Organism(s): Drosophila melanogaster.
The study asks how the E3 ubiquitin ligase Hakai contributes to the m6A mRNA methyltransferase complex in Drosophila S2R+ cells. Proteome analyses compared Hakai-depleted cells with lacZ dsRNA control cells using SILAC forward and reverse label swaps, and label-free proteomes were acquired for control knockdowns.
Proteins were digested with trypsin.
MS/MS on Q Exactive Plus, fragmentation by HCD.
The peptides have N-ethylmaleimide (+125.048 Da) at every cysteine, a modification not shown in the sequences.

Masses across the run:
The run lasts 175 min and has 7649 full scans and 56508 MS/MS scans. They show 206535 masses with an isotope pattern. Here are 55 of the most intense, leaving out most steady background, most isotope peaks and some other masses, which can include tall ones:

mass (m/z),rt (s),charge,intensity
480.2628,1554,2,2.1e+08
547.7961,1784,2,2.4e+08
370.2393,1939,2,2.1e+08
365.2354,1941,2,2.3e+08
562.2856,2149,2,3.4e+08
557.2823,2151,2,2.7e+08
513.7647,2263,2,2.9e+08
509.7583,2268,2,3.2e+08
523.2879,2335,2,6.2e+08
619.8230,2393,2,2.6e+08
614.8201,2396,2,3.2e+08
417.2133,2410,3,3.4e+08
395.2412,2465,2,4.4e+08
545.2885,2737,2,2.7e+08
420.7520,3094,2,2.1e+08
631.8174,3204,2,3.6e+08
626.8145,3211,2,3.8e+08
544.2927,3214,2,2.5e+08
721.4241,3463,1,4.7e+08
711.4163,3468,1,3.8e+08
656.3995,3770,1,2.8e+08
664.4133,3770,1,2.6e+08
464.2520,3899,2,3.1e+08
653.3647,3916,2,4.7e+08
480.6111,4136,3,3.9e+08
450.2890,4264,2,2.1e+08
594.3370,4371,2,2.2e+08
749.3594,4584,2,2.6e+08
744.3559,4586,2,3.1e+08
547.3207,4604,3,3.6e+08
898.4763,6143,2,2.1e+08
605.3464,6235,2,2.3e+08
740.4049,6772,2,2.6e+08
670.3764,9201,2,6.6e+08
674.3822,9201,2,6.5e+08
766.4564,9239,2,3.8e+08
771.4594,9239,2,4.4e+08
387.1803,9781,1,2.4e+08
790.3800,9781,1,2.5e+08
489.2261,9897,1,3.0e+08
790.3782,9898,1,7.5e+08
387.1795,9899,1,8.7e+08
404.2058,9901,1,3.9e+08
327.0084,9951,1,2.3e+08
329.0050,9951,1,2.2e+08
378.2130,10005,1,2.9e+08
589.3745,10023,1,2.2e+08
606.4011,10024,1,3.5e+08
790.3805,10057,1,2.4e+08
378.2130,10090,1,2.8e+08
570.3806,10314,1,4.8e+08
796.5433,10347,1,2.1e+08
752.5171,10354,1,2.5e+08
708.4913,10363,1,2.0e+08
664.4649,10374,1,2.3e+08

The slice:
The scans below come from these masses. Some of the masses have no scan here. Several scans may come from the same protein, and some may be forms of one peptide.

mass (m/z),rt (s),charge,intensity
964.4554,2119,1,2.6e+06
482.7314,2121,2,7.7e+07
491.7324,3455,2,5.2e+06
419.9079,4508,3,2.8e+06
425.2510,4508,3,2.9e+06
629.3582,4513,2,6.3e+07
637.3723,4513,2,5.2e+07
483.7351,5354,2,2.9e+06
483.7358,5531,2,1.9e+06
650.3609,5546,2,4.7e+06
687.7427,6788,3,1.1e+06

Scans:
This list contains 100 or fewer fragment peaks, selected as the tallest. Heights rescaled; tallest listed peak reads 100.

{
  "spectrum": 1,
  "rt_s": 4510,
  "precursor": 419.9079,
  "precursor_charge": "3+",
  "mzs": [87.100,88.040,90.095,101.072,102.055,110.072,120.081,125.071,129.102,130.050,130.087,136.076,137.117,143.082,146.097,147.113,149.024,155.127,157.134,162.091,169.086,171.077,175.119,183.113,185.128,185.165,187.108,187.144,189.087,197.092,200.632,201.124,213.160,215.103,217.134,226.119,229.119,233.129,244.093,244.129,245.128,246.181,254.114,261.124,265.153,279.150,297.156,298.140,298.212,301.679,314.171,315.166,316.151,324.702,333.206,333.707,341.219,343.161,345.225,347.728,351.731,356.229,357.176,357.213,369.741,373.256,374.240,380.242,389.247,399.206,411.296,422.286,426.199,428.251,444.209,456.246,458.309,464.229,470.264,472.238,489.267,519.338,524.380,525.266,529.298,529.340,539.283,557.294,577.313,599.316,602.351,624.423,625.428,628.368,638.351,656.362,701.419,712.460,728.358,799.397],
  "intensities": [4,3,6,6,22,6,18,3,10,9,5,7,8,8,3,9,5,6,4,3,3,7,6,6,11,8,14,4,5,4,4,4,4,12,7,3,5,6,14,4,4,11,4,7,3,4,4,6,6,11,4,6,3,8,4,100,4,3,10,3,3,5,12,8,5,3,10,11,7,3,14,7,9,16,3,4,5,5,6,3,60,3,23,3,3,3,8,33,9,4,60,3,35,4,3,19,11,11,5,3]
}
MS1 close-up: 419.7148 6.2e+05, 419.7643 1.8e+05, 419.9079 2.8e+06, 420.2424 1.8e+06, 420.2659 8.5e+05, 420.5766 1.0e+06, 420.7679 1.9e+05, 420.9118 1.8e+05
Fragment matches:
| m/z | ion |
|---|---|
| 147.11 | y1 +K |
| 246.18 | y2 +V |
| 374.24 | y3 +Q |
| 489.27 | y4 +D |
| 602.35 | y5 +L |
| 301.68 | y5++ |
| 701.42 | y6 +V |
| 244.13 | b2 +DK |
| 315.17 | b3 +A |
| 428.25 | b4 +L |
| 557.29 | b5 +E |
| 279.15 | b5++ |
| 656.36 | b6 +V |
| 129.10 | y1-H2O |
| 130.09 | y1-NH3 |
| 356.23 | y3-H2O |
| 357.21 | y3-NH3 |
| 472.24 | y4-NH3 |
| 226.12 | b2-H2O |
| 297.16 | b3-H2O |
| 298.14 | b3-NH3 |
| 539.28 | b5-H2O |
| 638.35 | b6-H2O |
| 88.04 | a1 |
| 529.30 | a5 |
| 628.37 | a6 |
| 314.17 | int. ALE |
| 343.16 | int. DQV |
| 357.18 | int. LDQ |
| 456.25 | int. VLDQ |
| 101.07 | Q immonium |
| 102.06 | E immonium |
Leading candidate: DKALEVLDQVK 99%

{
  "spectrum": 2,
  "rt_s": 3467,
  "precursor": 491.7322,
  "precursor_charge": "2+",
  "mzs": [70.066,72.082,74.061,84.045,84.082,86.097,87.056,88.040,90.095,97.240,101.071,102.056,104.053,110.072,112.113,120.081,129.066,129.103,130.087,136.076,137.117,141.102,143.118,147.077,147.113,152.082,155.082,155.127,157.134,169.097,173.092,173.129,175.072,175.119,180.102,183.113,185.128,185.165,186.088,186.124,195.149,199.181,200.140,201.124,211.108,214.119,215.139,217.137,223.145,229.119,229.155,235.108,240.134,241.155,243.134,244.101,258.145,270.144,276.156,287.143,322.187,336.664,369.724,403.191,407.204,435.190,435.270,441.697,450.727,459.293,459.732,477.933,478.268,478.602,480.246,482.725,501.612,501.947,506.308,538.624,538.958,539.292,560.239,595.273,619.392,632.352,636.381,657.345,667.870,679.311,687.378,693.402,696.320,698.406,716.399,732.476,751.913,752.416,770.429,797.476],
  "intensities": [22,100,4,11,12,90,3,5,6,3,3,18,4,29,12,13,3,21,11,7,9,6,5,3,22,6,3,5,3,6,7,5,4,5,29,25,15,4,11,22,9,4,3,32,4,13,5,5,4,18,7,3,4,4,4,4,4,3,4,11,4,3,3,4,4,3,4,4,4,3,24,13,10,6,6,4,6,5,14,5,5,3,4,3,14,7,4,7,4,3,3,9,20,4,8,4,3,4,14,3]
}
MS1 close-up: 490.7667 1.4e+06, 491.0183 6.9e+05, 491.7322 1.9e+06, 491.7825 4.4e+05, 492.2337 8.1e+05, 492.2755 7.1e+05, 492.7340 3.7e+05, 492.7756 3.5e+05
Fragment matches:
| m/z | ion |
|---|---|
| 147.11 | y1 +K |
| 276.16 | y2 +E |
| 480.25 | y4 +GF |
| 595.27 | y5 +D |
| 696.32 | y6 +T |
| 287.14 | b2 +[Acetyl]-IM |
| 560.24 | b5 +TDG |
| 129.10 | y1-H2O |
| 130.09 | y1-NH3 |
| 258.15 | y2-H2O |
| 482.73 | precursor-H2O++ |
| 74.06 | T immonium |
| 84.05 | E-H2O immonium |
| 84.08 | K-NH3 immonium |
| 86.10 | L/I immonium |
| 88.04 | D immonium |
| 102.06 | E immonium |
| 104.05 | M immonium |
| 120.08 | F immonium |
Leading candidate: [Acetyl]-IMTDGFEK 70%; else other 30%

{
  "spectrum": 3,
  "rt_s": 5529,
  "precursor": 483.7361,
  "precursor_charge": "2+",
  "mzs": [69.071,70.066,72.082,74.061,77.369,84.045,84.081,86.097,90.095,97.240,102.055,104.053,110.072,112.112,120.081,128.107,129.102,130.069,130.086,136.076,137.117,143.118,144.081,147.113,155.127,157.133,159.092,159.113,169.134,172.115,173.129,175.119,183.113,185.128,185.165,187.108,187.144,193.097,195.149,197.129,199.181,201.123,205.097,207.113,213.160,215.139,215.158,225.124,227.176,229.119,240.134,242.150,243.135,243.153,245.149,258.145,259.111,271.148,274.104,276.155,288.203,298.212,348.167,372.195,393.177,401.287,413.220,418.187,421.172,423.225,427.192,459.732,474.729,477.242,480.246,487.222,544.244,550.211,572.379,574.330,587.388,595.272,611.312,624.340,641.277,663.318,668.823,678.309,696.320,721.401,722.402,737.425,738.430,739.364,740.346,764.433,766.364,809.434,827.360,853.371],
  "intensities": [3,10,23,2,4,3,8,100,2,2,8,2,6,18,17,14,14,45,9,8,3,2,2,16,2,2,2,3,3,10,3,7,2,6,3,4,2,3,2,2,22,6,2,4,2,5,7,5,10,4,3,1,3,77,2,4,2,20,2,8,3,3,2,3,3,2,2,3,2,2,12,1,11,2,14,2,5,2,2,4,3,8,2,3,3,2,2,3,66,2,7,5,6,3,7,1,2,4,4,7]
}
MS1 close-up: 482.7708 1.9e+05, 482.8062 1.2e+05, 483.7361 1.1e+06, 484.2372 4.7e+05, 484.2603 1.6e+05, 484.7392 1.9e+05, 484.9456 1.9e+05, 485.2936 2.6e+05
Fragment matches:
| m/z | ion |
|---|---|
| 147.11 | y1 +K |
| 276.16 | y2 +E |
| 423.23 | y3 +F |
| 480.25 | y4 +G |
| 595.27 | y5 +D |
| 696.32 | y6 +T |
| 827.36 | y7 +M |
| 271.15 | b2 +[Delta:H(2)C(2)]-IM |
| 372.20 | b3 +T |
| 487.22 | b4 +D |
| 544.24 | b5 +G |
| 129.10 | y1-H2O |
| 130.09 | y1-NH3 |
| 258.15 | y2-H2O |
| 678.31 | y6-H2O |
| 112.11 | a1 |
| 243.15 | a2 |
| 474.73 | precursor-H2O++ |
| 205.10 | int. GF |
| 274.10 | int. TDG |
| 421.17 | int. TDGF |
| 74.06 | T immonium |
| 84.05 | E-H2O immonium |
| 84.08 | K-NH3 immonium |
| 86.10 | L/I immonium |
| 102.06 | E immonium |
| 104.05 | M immonium |
| 120.08 | F immonium |
Leading candidate: [Delta:H(2)C(2)]-IMTDGFEK 80%; else other 20%

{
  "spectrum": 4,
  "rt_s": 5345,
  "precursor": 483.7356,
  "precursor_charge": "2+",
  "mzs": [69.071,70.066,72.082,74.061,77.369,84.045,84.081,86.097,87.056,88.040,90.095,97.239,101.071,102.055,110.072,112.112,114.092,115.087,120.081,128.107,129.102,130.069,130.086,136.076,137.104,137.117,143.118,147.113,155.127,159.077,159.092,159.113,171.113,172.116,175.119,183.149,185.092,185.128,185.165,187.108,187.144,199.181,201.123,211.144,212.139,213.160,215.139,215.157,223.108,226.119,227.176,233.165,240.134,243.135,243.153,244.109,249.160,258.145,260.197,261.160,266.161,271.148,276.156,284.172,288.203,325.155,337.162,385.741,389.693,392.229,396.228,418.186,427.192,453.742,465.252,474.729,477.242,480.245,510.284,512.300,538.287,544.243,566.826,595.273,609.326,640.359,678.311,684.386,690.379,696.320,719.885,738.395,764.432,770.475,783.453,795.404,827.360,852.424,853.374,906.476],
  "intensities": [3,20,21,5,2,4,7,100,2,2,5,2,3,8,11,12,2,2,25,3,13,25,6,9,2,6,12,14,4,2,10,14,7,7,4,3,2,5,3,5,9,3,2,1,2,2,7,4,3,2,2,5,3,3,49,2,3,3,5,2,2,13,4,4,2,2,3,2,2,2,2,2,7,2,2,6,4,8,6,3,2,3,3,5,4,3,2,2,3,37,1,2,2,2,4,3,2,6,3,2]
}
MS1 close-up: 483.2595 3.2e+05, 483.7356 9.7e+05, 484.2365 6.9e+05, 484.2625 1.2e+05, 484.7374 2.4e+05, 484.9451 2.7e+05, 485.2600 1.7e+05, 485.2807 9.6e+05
Fragment matches:
| m/z | ion |
|---|---|
| 147.11 | y1 +K |
| 276.16 | y2 +E |
| 480.25 | y4 +GF |
| 595.27 | y5 +D |
| 696.32 | y6 +T |
| 827.36 | y7 +M |
| 271.15 | b2 +[Delta:H(2)C(2)]-IM |
| 544.24 | b5 +TDG |
| 129.10 | y1-H2O |
| 130.09 | y1-NH3 |
| 258.15 | y2-H2O |
| 678.31 | y6-H2O |
| 112.11 | a1 |
| 243.15 | a2 |
| 474.73 | precursor-H2O++ |
| 74.06 | T immonium |
| 84.05 | E-H2O immonium |
| 84.08 | K-NH3 immonium |
| 86.10 | L/I immonium |
| 88.04 | D immonium |
| 102.06 | E immonium |
| 120.08 | F immonium |
Leading candidate: [Delta:H(2)C(2)]-IMTDGFEK 60%; else other 40%

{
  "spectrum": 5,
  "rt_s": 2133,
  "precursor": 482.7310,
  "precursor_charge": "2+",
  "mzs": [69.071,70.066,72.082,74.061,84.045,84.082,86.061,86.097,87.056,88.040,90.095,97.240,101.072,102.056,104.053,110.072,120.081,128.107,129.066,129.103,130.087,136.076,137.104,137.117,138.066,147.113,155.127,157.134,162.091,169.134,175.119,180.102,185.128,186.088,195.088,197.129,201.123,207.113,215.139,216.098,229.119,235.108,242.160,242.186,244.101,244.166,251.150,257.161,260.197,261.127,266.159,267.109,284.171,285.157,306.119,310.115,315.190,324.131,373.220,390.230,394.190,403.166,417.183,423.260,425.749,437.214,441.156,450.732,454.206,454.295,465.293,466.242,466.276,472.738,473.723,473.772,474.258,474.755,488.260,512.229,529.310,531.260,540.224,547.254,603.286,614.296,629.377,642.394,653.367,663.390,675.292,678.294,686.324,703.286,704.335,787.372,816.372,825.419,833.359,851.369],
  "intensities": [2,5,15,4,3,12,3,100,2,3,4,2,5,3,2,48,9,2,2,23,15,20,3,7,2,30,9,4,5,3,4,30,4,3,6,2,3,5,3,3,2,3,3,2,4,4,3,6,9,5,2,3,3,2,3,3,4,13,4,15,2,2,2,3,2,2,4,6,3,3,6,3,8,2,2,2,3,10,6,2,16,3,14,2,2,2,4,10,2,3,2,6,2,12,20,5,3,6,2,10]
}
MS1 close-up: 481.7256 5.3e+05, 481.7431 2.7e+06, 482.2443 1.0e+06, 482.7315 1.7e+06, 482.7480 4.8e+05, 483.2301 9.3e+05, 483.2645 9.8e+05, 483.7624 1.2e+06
Fragment matches:
| m/z | ion |
|---|---|
| 155.13 | y1 +K[Label:13C(6)15N(2)] |
| 284.17 | y2 +E |
| 488.26 | y4 +GF |
| 603.29 | y5 +D |
| 704.34 | y6 +T |
| 851.37 | y7 +M[Oxidation] |
| 261.13 | b2 +IM[Oxidation] |
| 137.12 | y1-H2O |
| 266.16 | y2-H2O |
| 686.32 | y6-H2O |
| 787.37 | y7-CH4SO |
| 833.36 | y7-H2O |
| 417.18 | y7-H2O++ |
| 197.13 | b2-CH4SO |
| 450.73 | precursor-CH4SO++ |
| 473.72 | precursor-H2O++ |
| 74.06 | T immonium |
| 84.05 | E-H2O immonium |
| 86.10 | L/I immonium |
| 88.04 | D immonium |
| 102.06 | E immonium |
| 104.05 | M immonium |
| 120.08 | F immonium |
Leading candidate: IM[Oxidation]TDGFEK[Label:13C(6)15N(2)] 90%

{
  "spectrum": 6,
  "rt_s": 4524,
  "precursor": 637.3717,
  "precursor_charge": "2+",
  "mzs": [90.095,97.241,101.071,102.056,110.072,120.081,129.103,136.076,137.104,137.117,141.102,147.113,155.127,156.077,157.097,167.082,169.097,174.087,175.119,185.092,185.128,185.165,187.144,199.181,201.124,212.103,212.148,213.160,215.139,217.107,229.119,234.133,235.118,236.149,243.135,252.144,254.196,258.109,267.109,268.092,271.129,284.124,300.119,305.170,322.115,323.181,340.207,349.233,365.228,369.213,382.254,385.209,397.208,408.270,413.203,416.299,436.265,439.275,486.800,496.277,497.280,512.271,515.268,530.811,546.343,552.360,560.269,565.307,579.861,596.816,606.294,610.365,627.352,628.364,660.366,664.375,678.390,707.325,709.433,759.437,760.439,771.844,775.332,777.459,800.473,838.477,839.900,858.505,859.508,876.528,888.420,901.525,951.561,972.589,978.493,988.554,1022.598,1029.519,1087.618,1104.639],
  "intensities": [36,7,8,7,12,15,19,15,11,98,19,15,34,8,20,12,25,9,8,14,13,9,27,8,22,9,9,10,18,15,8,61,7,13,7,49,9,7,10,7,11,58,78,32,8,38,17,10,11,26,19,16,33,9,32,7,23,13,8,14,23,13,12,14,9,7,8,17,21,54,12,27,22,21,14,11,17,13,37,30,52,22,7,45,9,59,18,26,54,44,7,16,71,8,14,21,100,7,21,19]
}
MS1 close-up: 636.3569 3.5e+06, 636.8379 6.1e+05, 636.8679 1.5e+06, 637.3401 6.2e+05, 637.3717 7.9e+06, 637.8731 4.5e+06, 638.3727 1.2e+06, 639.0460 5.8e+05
Fragment matches:
| m/z | ion |
|---|---|
| 155.13 | y1 +K[Label:13C(6)15N(2)] |
| 254.20 | y2 +V |
| 382.25 | y3 +Q |
| 497.28 | y4 +D |
| 610.37 | y5 +L |
| 709.43 | y6 +V |
| 838.48 | y7 +E |
| 951.56 | y8 +L |
| 1022.60 | y9 +A |
| 579.86 | y10++ +K[Label:13C(6)15N(2)] |
| 252.14 | b2 +DK[Label:13C(6)15N(2)] |
| 323.18 | b3 +A |
| 436.27 | b4 +L |
| 565.31 | b5 +E |
| 664.38 | b6 +V |
| 777.46 | b7 +L |
| 137.12 | y1-H2O |
| 365.23 | y3-NH3 |
| 234.13 | b2-H2O |
| 235.12 | b2-NH3 |
| 305.17 | b3-H2O |
| 760.44 | b7-NH3 |
| 408.27 | a4 |
| 628.36 | precursor-H2O++ |
| 101.07 | Q immonium |
| 102.06 | E immonium |
Leading candidate: DK[Label:13C(6)15N(2)]ALEVLDQVK[Label:13C(6)15N(2)] 99%

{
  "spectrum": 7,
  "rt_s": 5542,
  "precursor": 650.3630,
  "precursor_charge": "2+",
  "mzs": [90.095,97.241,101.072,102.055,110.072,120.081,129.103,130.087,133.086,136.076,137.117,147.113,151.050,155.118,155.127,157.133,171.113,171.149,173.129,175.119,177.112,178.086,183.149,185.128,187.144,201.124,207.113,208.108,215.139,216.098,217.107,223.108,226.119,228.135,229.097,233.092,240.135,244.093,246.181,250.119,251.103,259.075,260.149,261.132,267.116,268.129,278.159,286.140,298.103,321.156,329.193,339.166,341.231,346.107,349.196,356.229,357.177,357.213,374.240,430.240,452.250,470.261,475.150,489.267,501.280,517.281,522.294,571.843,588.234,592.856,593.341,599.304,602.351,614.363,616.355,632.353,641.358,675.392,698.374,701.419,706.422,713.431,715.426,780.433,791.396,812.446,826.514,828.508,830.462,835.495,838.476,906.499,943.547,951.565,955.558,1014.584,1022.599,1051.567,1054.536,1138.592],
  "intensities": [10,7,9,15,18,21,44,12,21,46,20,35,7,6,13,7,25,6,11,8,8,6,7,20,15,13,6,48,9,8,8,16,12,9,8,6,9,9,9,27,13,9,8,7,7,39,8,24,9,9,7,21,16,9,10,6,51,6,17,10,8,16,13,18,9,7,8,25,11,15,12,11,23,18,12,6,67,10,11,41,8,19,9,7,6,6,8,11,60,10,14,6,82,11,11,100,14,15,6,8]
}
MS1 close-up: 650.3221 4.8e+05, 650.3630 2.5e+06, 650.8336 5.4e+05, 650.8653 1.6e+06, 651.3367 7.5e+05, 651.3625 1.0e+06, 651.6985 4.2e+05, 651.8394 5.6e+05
Relative to scan 1, this peptide measures about 42.01 Da heavier. Recurring here: that scan's y1, y2, y3, y4, y5 and y6. Shifted by that mass: that scan's b2 to 286.14, b3 to 357.18, b4 to 470.26, b5 to 599.30, b6 to 698.37.
Fragment matches:
| m/z | ion |
|---|---|
| 147.11 | y1 +K |
| 246.18 | y2 +V |
| 374.24 | y3 +Q |
| 489.27 | y4 +D |
| 602.35 | y5 +L |
| 701.42 | y6 +V |
| 830.46 | y7 +E |
| 943.55 | y8 +L |
| 1014.58 | y9 +A |
| 571.84 | y10++ +K |
| 286.14 | b2 +[Acetyl]-DK |
| 357.18 | b3 +A |
| 470.26 | b4 +L |
| 599.30 | b5 +E |
| 698.37 | b6 +V |
| 1054.54 | b9 +LDQ |
| 129.10 | y1-H2O |
| 130.09 | y1-NH3 |
| 356.23 | y3-H2O |
| 357.21 | y3-NH3 |
| 812.45 | y7-H2O |
| 268.13 | b2-H2O |
| 339.17 | b3-H2O |
| 452.25 | b4-H2O |
| 641.36 | precursor-H2O++ |
| 157.13 | int. AL-CO |
| 185.13 | int. AL |
| 216.10 | int. DQ-CO |
| 228.14 | int. QV |
| 244.09 | int. DQ |
| 101.07 | Q immonium |
| 102.06 | E immonium |
Leading candidate: [Acetyl]-DKALEVLDQVK 90%

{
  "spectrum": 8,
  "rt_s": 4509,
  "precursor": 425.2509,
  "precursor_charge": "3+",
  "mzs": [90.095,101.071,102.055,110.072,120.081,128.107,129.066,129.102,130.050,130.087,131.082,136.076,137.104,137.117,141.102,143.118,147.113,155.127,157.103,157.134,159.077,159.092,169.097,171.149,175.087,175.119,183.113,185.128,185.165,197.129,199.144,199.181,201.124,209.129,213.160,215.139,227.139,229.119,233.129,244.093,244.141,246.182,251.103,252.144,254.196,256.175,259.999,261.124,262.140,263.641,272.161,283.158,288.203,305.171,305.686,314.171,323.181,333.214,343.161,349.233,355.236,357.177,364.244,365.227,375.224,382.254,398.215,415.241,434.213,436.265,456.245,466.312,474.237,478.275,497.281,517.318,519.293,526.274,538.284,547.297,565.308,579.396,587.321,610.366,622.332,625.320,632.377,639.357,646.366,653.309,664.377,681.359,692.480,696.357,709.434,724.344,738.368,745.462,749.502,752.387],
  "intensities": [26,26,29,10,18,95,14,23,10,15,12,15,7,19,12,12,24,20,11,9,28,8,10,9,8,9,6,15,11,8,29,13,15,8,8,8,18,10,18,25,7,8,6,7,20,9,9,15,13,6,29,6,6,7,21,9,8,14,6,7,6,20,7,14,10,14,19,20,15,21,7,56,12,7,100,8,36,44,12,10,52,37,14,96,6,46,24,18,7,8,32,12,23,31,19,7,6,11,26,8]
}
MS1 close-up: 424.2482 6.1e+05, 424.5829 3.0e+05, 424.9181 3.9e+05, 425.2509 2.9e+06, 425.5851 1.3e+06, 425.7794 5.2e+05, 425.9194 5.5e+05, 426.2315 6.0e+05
The same neutral mass as scan 6, in a different charge state and at about the same time. Recurring here: scan 6's b5, b6, y1, y2, y3, y4, y5 and y6.
Fragment matches:
| m/z | ion |
|---|---|
| 155.13 | y1 +K[Label:13C(6)15N(2)] |
| 254.20 | y2 +V |
| 382.25 | y3 +Q |
| 497.28 | y4 +D |
| 610.37 | y5 +L |
| 305.69 | y5++ |
| 709.43 | y6 +V |
| 252.14 | b2 +DK[Label:13C(6)15N(2)] |
| 323.18 | b3 +A |
| 436.27 | b4 +L |
| 565.31 | b5 +E |
| 283.16 | b5++ |
| 664.38 | b6 +V |
| 137.12 | y1-H2O |
| 364.24 | y3-H2O |
| 365.23 | y3-NH3 |
| 305.17 | b3-H2O |
| 547.30 | b5-H2O |
| 646.37 | b6-H2O |
| 314.17 | int. ALE |
| 343.16 | int. DQV |
| 357.18 | int. LDQ |
| 456.25 | int. VLDQ |
| 101.07 | Q immonium |
| 102.06 | E immonium |
Leading candidate: DK[Label:13C(6)15N(2)]ALEVLDQVK[Label:13C(6)15N(2)] 99%

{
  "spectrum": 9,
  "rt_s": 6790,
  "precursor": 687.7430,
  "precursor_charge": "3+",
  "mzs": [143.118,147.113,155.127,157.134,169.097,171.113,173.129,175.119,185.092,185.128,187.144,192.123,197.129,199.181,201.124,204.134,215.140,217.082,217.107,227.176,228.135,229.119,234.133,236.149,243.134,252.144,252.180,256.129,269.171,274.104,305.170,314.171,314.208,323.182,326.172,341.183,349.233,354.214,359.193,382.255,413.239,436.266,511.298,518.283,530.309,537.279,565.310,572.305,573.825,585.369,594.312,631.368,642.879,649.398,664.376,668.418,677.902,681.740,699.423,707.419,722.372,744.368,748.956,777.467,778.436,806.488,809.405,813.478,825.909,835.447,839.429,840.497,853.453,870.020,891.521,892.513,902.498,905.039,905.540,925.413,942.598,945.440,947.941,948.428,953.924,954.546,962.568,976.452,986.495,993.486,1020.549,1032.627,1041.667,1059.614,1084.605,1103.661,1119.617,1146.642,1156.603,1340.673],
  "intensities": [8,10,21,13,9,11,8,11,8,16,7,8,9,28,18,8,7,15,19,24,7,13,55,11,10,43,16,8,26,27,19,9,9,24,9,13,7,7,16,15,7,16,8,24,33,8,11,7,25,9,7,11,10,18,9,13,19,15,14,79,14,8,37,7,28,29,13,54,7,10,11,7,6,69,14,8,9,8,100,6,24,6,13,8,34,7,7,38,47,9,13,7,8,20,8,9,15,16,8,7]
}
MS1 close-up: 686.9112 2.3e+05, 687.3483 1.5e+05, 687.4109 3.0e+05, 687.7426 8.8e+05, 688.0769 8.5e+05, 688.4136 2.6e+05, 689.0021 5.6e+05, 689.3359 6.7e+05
Compared with scan 8, the neutral mass is about 787.48 Da heavier. The peaks in common include that scan's b2, b3, b4, b5, b6 and y1. Moved by the same mass, divided by the ion's charge: that scan's y2 to 1041.67 (y9 here), y5++ to 699.42 (y12++ here).
Fragment matches:
| m/z | ion |
|---|---|
| 155.13 | y1 +K[Label:13C(6)15N(2)] |
| 269.17 | y2 +N |
| 382.26 | y3 +I |
| 511.30 | y4 +E |
| 707.42 | y6 +PV |
| 354.21 | y6++ |
| 806.49 | y7 +V |
| 942.60 | y8 +K[Label:13C(6)15N(2)] |
| 1041.67 | y9 +V |
| 585.37 | y10++ +Q |
| 642.88 | y11++ +D |
| 699.42 | y12++ +L |
| 748.96 | y13++ +V |
| 813.48 | y14++ +E |
| 870.02 | y15++ +L |
| 905.54 | y16++ +A |
| 649.40 | y17+++ +K[Label:13C(6)15N(2)] |
| 252.14 | b2 +DK[Label:13C(6)15N(2)] |
| 323.18 | b3 +A |
| 436.27 | b4 +L |
| 565.31 | b5 +E |
| 664.38 | b6 +V |
| 777.47 | b7 +L |
| 1020.55 | b9 +DQ |
| 1119.62 | b10 +V |
| 677.90 | b12++ +K[Label:13C(6)15N(2)]V |
| 234.13 | b2-H2O |
| 305.17 | b3-H2O |
| 681.74 | precursor-H2O+++ |
| 157.13 | int. AL-CO |
| 185.13 | int. AL |
| 197.13 | int. VP |
| 201.12 | int. EV-CO |
| 215.14 | int. LE-CO |
| 228.14 | int. QV |
| 229.12 | int. EV |
| 243.13 | int. LE |
| 314.17 | int. ALE |
| 326.17 | int. PVE |
| 413.24 | int. ALEV |
Leading candidate: DK[Label:13C(6)15N(2)]ALEVLDQVK[Label:13C(6)15N(2)]VPVEINK[Label:13C(6)15N(2)] 99%

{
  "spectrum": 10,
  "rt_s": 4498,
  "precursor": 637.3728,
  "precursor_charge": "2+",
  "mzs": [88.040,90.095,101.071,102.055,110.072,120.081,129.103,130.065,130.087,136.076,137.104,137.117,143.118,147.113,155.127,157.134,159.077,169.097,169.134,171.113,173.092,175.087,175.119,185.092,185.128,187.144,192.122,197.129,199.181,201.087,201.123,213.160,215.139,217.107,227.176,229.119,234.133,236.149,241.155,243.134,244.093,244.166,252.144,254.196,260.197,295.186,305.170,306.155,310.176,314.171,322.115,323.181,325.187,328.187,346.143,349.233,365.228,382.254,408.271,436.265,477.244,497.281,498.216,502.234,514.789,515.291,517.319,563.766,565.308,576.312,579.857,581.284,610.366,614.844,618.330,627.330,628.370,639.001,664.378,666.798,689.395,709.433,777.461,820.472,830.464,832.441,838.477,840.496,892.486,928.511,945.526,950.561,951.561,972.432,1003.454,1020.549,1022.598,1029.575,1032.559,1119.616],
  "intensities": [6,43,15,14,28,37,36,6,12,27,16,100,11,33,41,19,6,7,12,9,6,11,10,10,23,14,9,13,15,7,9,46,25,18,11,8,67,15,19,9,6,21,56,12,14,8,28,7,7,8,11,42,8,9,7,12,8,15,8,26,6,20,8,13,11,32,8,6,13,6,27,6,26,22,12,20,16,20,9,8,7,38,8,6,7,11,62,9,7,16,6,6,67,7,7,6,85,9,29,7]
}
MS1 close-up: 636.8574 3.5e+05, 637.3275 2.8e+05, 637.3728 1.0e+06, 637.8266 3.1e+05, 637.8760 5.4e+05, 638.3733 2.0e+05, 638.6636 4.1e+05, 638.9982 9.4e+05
Same neutral mass as scan 8, in a different charge state and at about the same time. The peaks in common include that scan's b5, b6, y1, y2, y3, y4, y5 and y6.
Fragment matches:
| m/z | ion |
|---|---|
| 155.13 | y1 +K[Label:13C(6)15N(2)] |
| 254.20 | y2 +V |
| 382.25 | y3 +Q |
| 497.28 | y4 +D |
| 610.37 | y5 +L |
| 709.43 | y6 +V |
| 838.48 | y7 +E |
| 951.56 | y8 +L |
| 1022.60 | y9 +A |
| 579.86 | y10++ +K[Label:13C(6)15N(2)] |
| 252.14 | b2 +DK[Label:13C(6)15N(2)] |
| 323.18 | b3 +A |
| 436.27 | b4 +L |
| 565.31 | b5 +E |
| 664.38 | b6 +V |
| 777.46 | b7 +L |
| 892.49 | b8 +D |
| 1020.55 | b9 +Q |
| 1119.62 | b10 +V |
| 137.12 | y1-H2O |
| 365.23 | y3-NH3 |
| 820.47 | y7-H2O |
| 234.13 | b2-H2O |
| 305.17 | b3-H2O |
| 306.16 | b3-NH3 |
| 88.04 | a1 |
| 295.19 | a3 |
| 408.27 | a4 |
| 628.37 | precursor-H2O++ |
| 314.17 | int. ALE |
| 328.19 | int. VLD |
| 101.07 | Q immonium |
| 102.06 | E immonium |
Leading candidate: DK[Label:13C(6)15N(2)]ALEVLDQVK[Label:13C(6)15N(2)] 99%

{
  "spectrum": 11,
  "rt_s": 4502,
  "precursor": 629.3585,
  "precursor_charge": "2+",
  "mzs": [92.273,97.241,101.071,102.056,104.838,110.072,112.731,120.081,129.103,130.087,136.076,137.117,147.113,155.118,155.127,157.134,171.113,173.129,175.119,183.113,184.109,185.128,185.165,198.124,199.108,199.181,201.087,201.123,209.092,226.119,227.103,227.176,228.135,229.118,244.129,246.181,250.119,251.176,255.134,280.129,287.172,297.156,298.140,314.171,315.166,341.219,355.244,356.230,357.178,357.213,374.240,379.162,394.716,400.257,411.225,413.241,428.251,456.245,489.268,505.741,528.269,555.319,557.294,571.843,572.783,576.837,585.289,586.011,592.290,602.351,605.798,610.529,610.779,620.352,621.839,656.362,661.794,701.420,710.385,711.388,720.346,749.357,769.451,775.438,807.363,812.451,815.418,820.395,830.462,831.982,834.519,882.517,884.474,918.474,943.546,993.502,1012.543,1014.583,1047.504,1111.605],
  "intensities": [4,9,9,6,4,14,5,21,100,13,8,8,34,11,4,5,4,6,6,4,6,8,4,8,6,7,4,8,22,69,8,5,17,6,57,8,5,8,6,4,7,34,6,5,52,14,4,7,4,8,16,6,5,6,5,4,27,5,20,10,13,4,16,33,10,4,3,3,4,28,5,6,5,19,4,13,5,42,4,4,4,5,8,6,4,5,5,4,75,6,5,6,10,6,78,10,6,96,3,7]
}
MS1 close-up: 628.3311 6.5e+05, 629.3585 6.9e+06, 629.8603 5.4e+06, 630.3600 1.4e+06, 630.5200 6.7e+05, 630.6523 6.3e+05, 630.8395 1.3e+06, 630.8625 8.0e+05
The same neutral mass as scan 1, in a different charge state and at about the same time. Shared peaks include scan 1's b5, b6, y1, y2, y3, y4, y5 and y6.
Fragment matches:
| m/z | ion |
|---|---|
| 147.11 | y1 +K |
| 246.18 | y2 +V |
| 374.24 | y3 +Q |
| 489.27 | y4 +D |
| 602.35 | y5 +L |
| 701.42 | y6 +V |
| 830.46 | y7 +E |
| 943.55 | y8 +L |
| 1014.58 | y9 +A |
| 571.84 | y10++ +K |
| 244.13 | b2 +DK |
| 315.17 | b3 +A |
| 428.25 | b4 +L |
| 557.29 | b5 +E |
| 656.36 | b6 +V |
| 769.45 | b7 +L |
| 884.47 | b8 +D |
| 1111.61 | b10 +QV |
| 129.10 | y1-H2O |
| 130.09 | y1-NH3 |
| 356.23 | y3-H2O |
| 357.21 | y3-NH3 |
| 812.45 | y7-H2O |
| 226.12 | b2-H2O |
| 227.10 | b2-NH3 |
| 297.16 | b3-H2O |
| 298.14 | b3-NH3 |
| 411.23 | b4-NH3 |
| 287.17 | a3 |
| 400.26 | a4 |
| 620.35 | precursor-H2O++ |
| 157.13 | int. AL-CO |
| 185.13 | int. AL |
| 201.12 | int. EV-CO |
| 228.14 | int. QV |
| 229.12 | int. EV |
| 314.17 | int. ALE |
| 357.18 | int. LDQ |
| 413.24 | int. ALEV |
| 456.25 | int. VLDQ |
| 101.07 | Q immonium |
| 102.06 | E immonium |
Leading candidate: DKALEVLDQVK 99%

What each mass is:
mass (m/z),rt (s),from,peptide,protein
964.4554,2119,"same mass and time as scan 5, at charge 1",IM[Oxidation]TDGFEK[Label:13C(6)15N(2)],CCT6
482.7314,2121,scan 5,IM[Oxidation]TDGFEK[Label:13C(6)15N(2)],CCT6
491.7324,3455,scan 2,[Acetyl]-IMTDGFEK (uncertain),"CCT6, if the peptide is right"
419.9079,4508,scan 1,DKALEVLDQVK,CCT6
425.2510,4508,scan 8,DK[Label:13C(6)15N(2)]ALEVLDQVK[Label:13C(6)15N(2)],CCT6
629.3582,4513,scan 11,DKALEVLDQVK,CCT6
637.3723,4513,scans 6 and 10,DK[Label:13C(6)15N(2)]ALEVLDQVK[Label:13C(6)15N(2)],CCT6
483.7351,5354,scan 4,[Delta:H(2)C(2)]-IMTDGFEK (uncertain),"CCT6, if the peptide is right"
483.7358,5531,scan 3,[Delta:H(2)C(2)]-IMTDGFEK (uncertain),"CCT6, if the peptide is right"
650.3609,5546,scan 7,[Acetyl]-DKALEVLDQVK,CCT6
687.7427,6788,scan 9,DK[Label:13C(6)15N(2)]ALEVLDQVK[Label:13C(6)15N(2)]VPVEINK[Label:13C(6)15N(2)],CCT6

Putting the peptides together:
- Scans 1, 5, 6, 7, 8, 9, 10 and 11: 3 peptides of Chaperonin containing TCP1 subunit 6 (CCT6, Q9VXQ5). These scans cover residues 118-125 and 128-145 of its 533 residues. Scans 2, 3 and 4 may belong here too.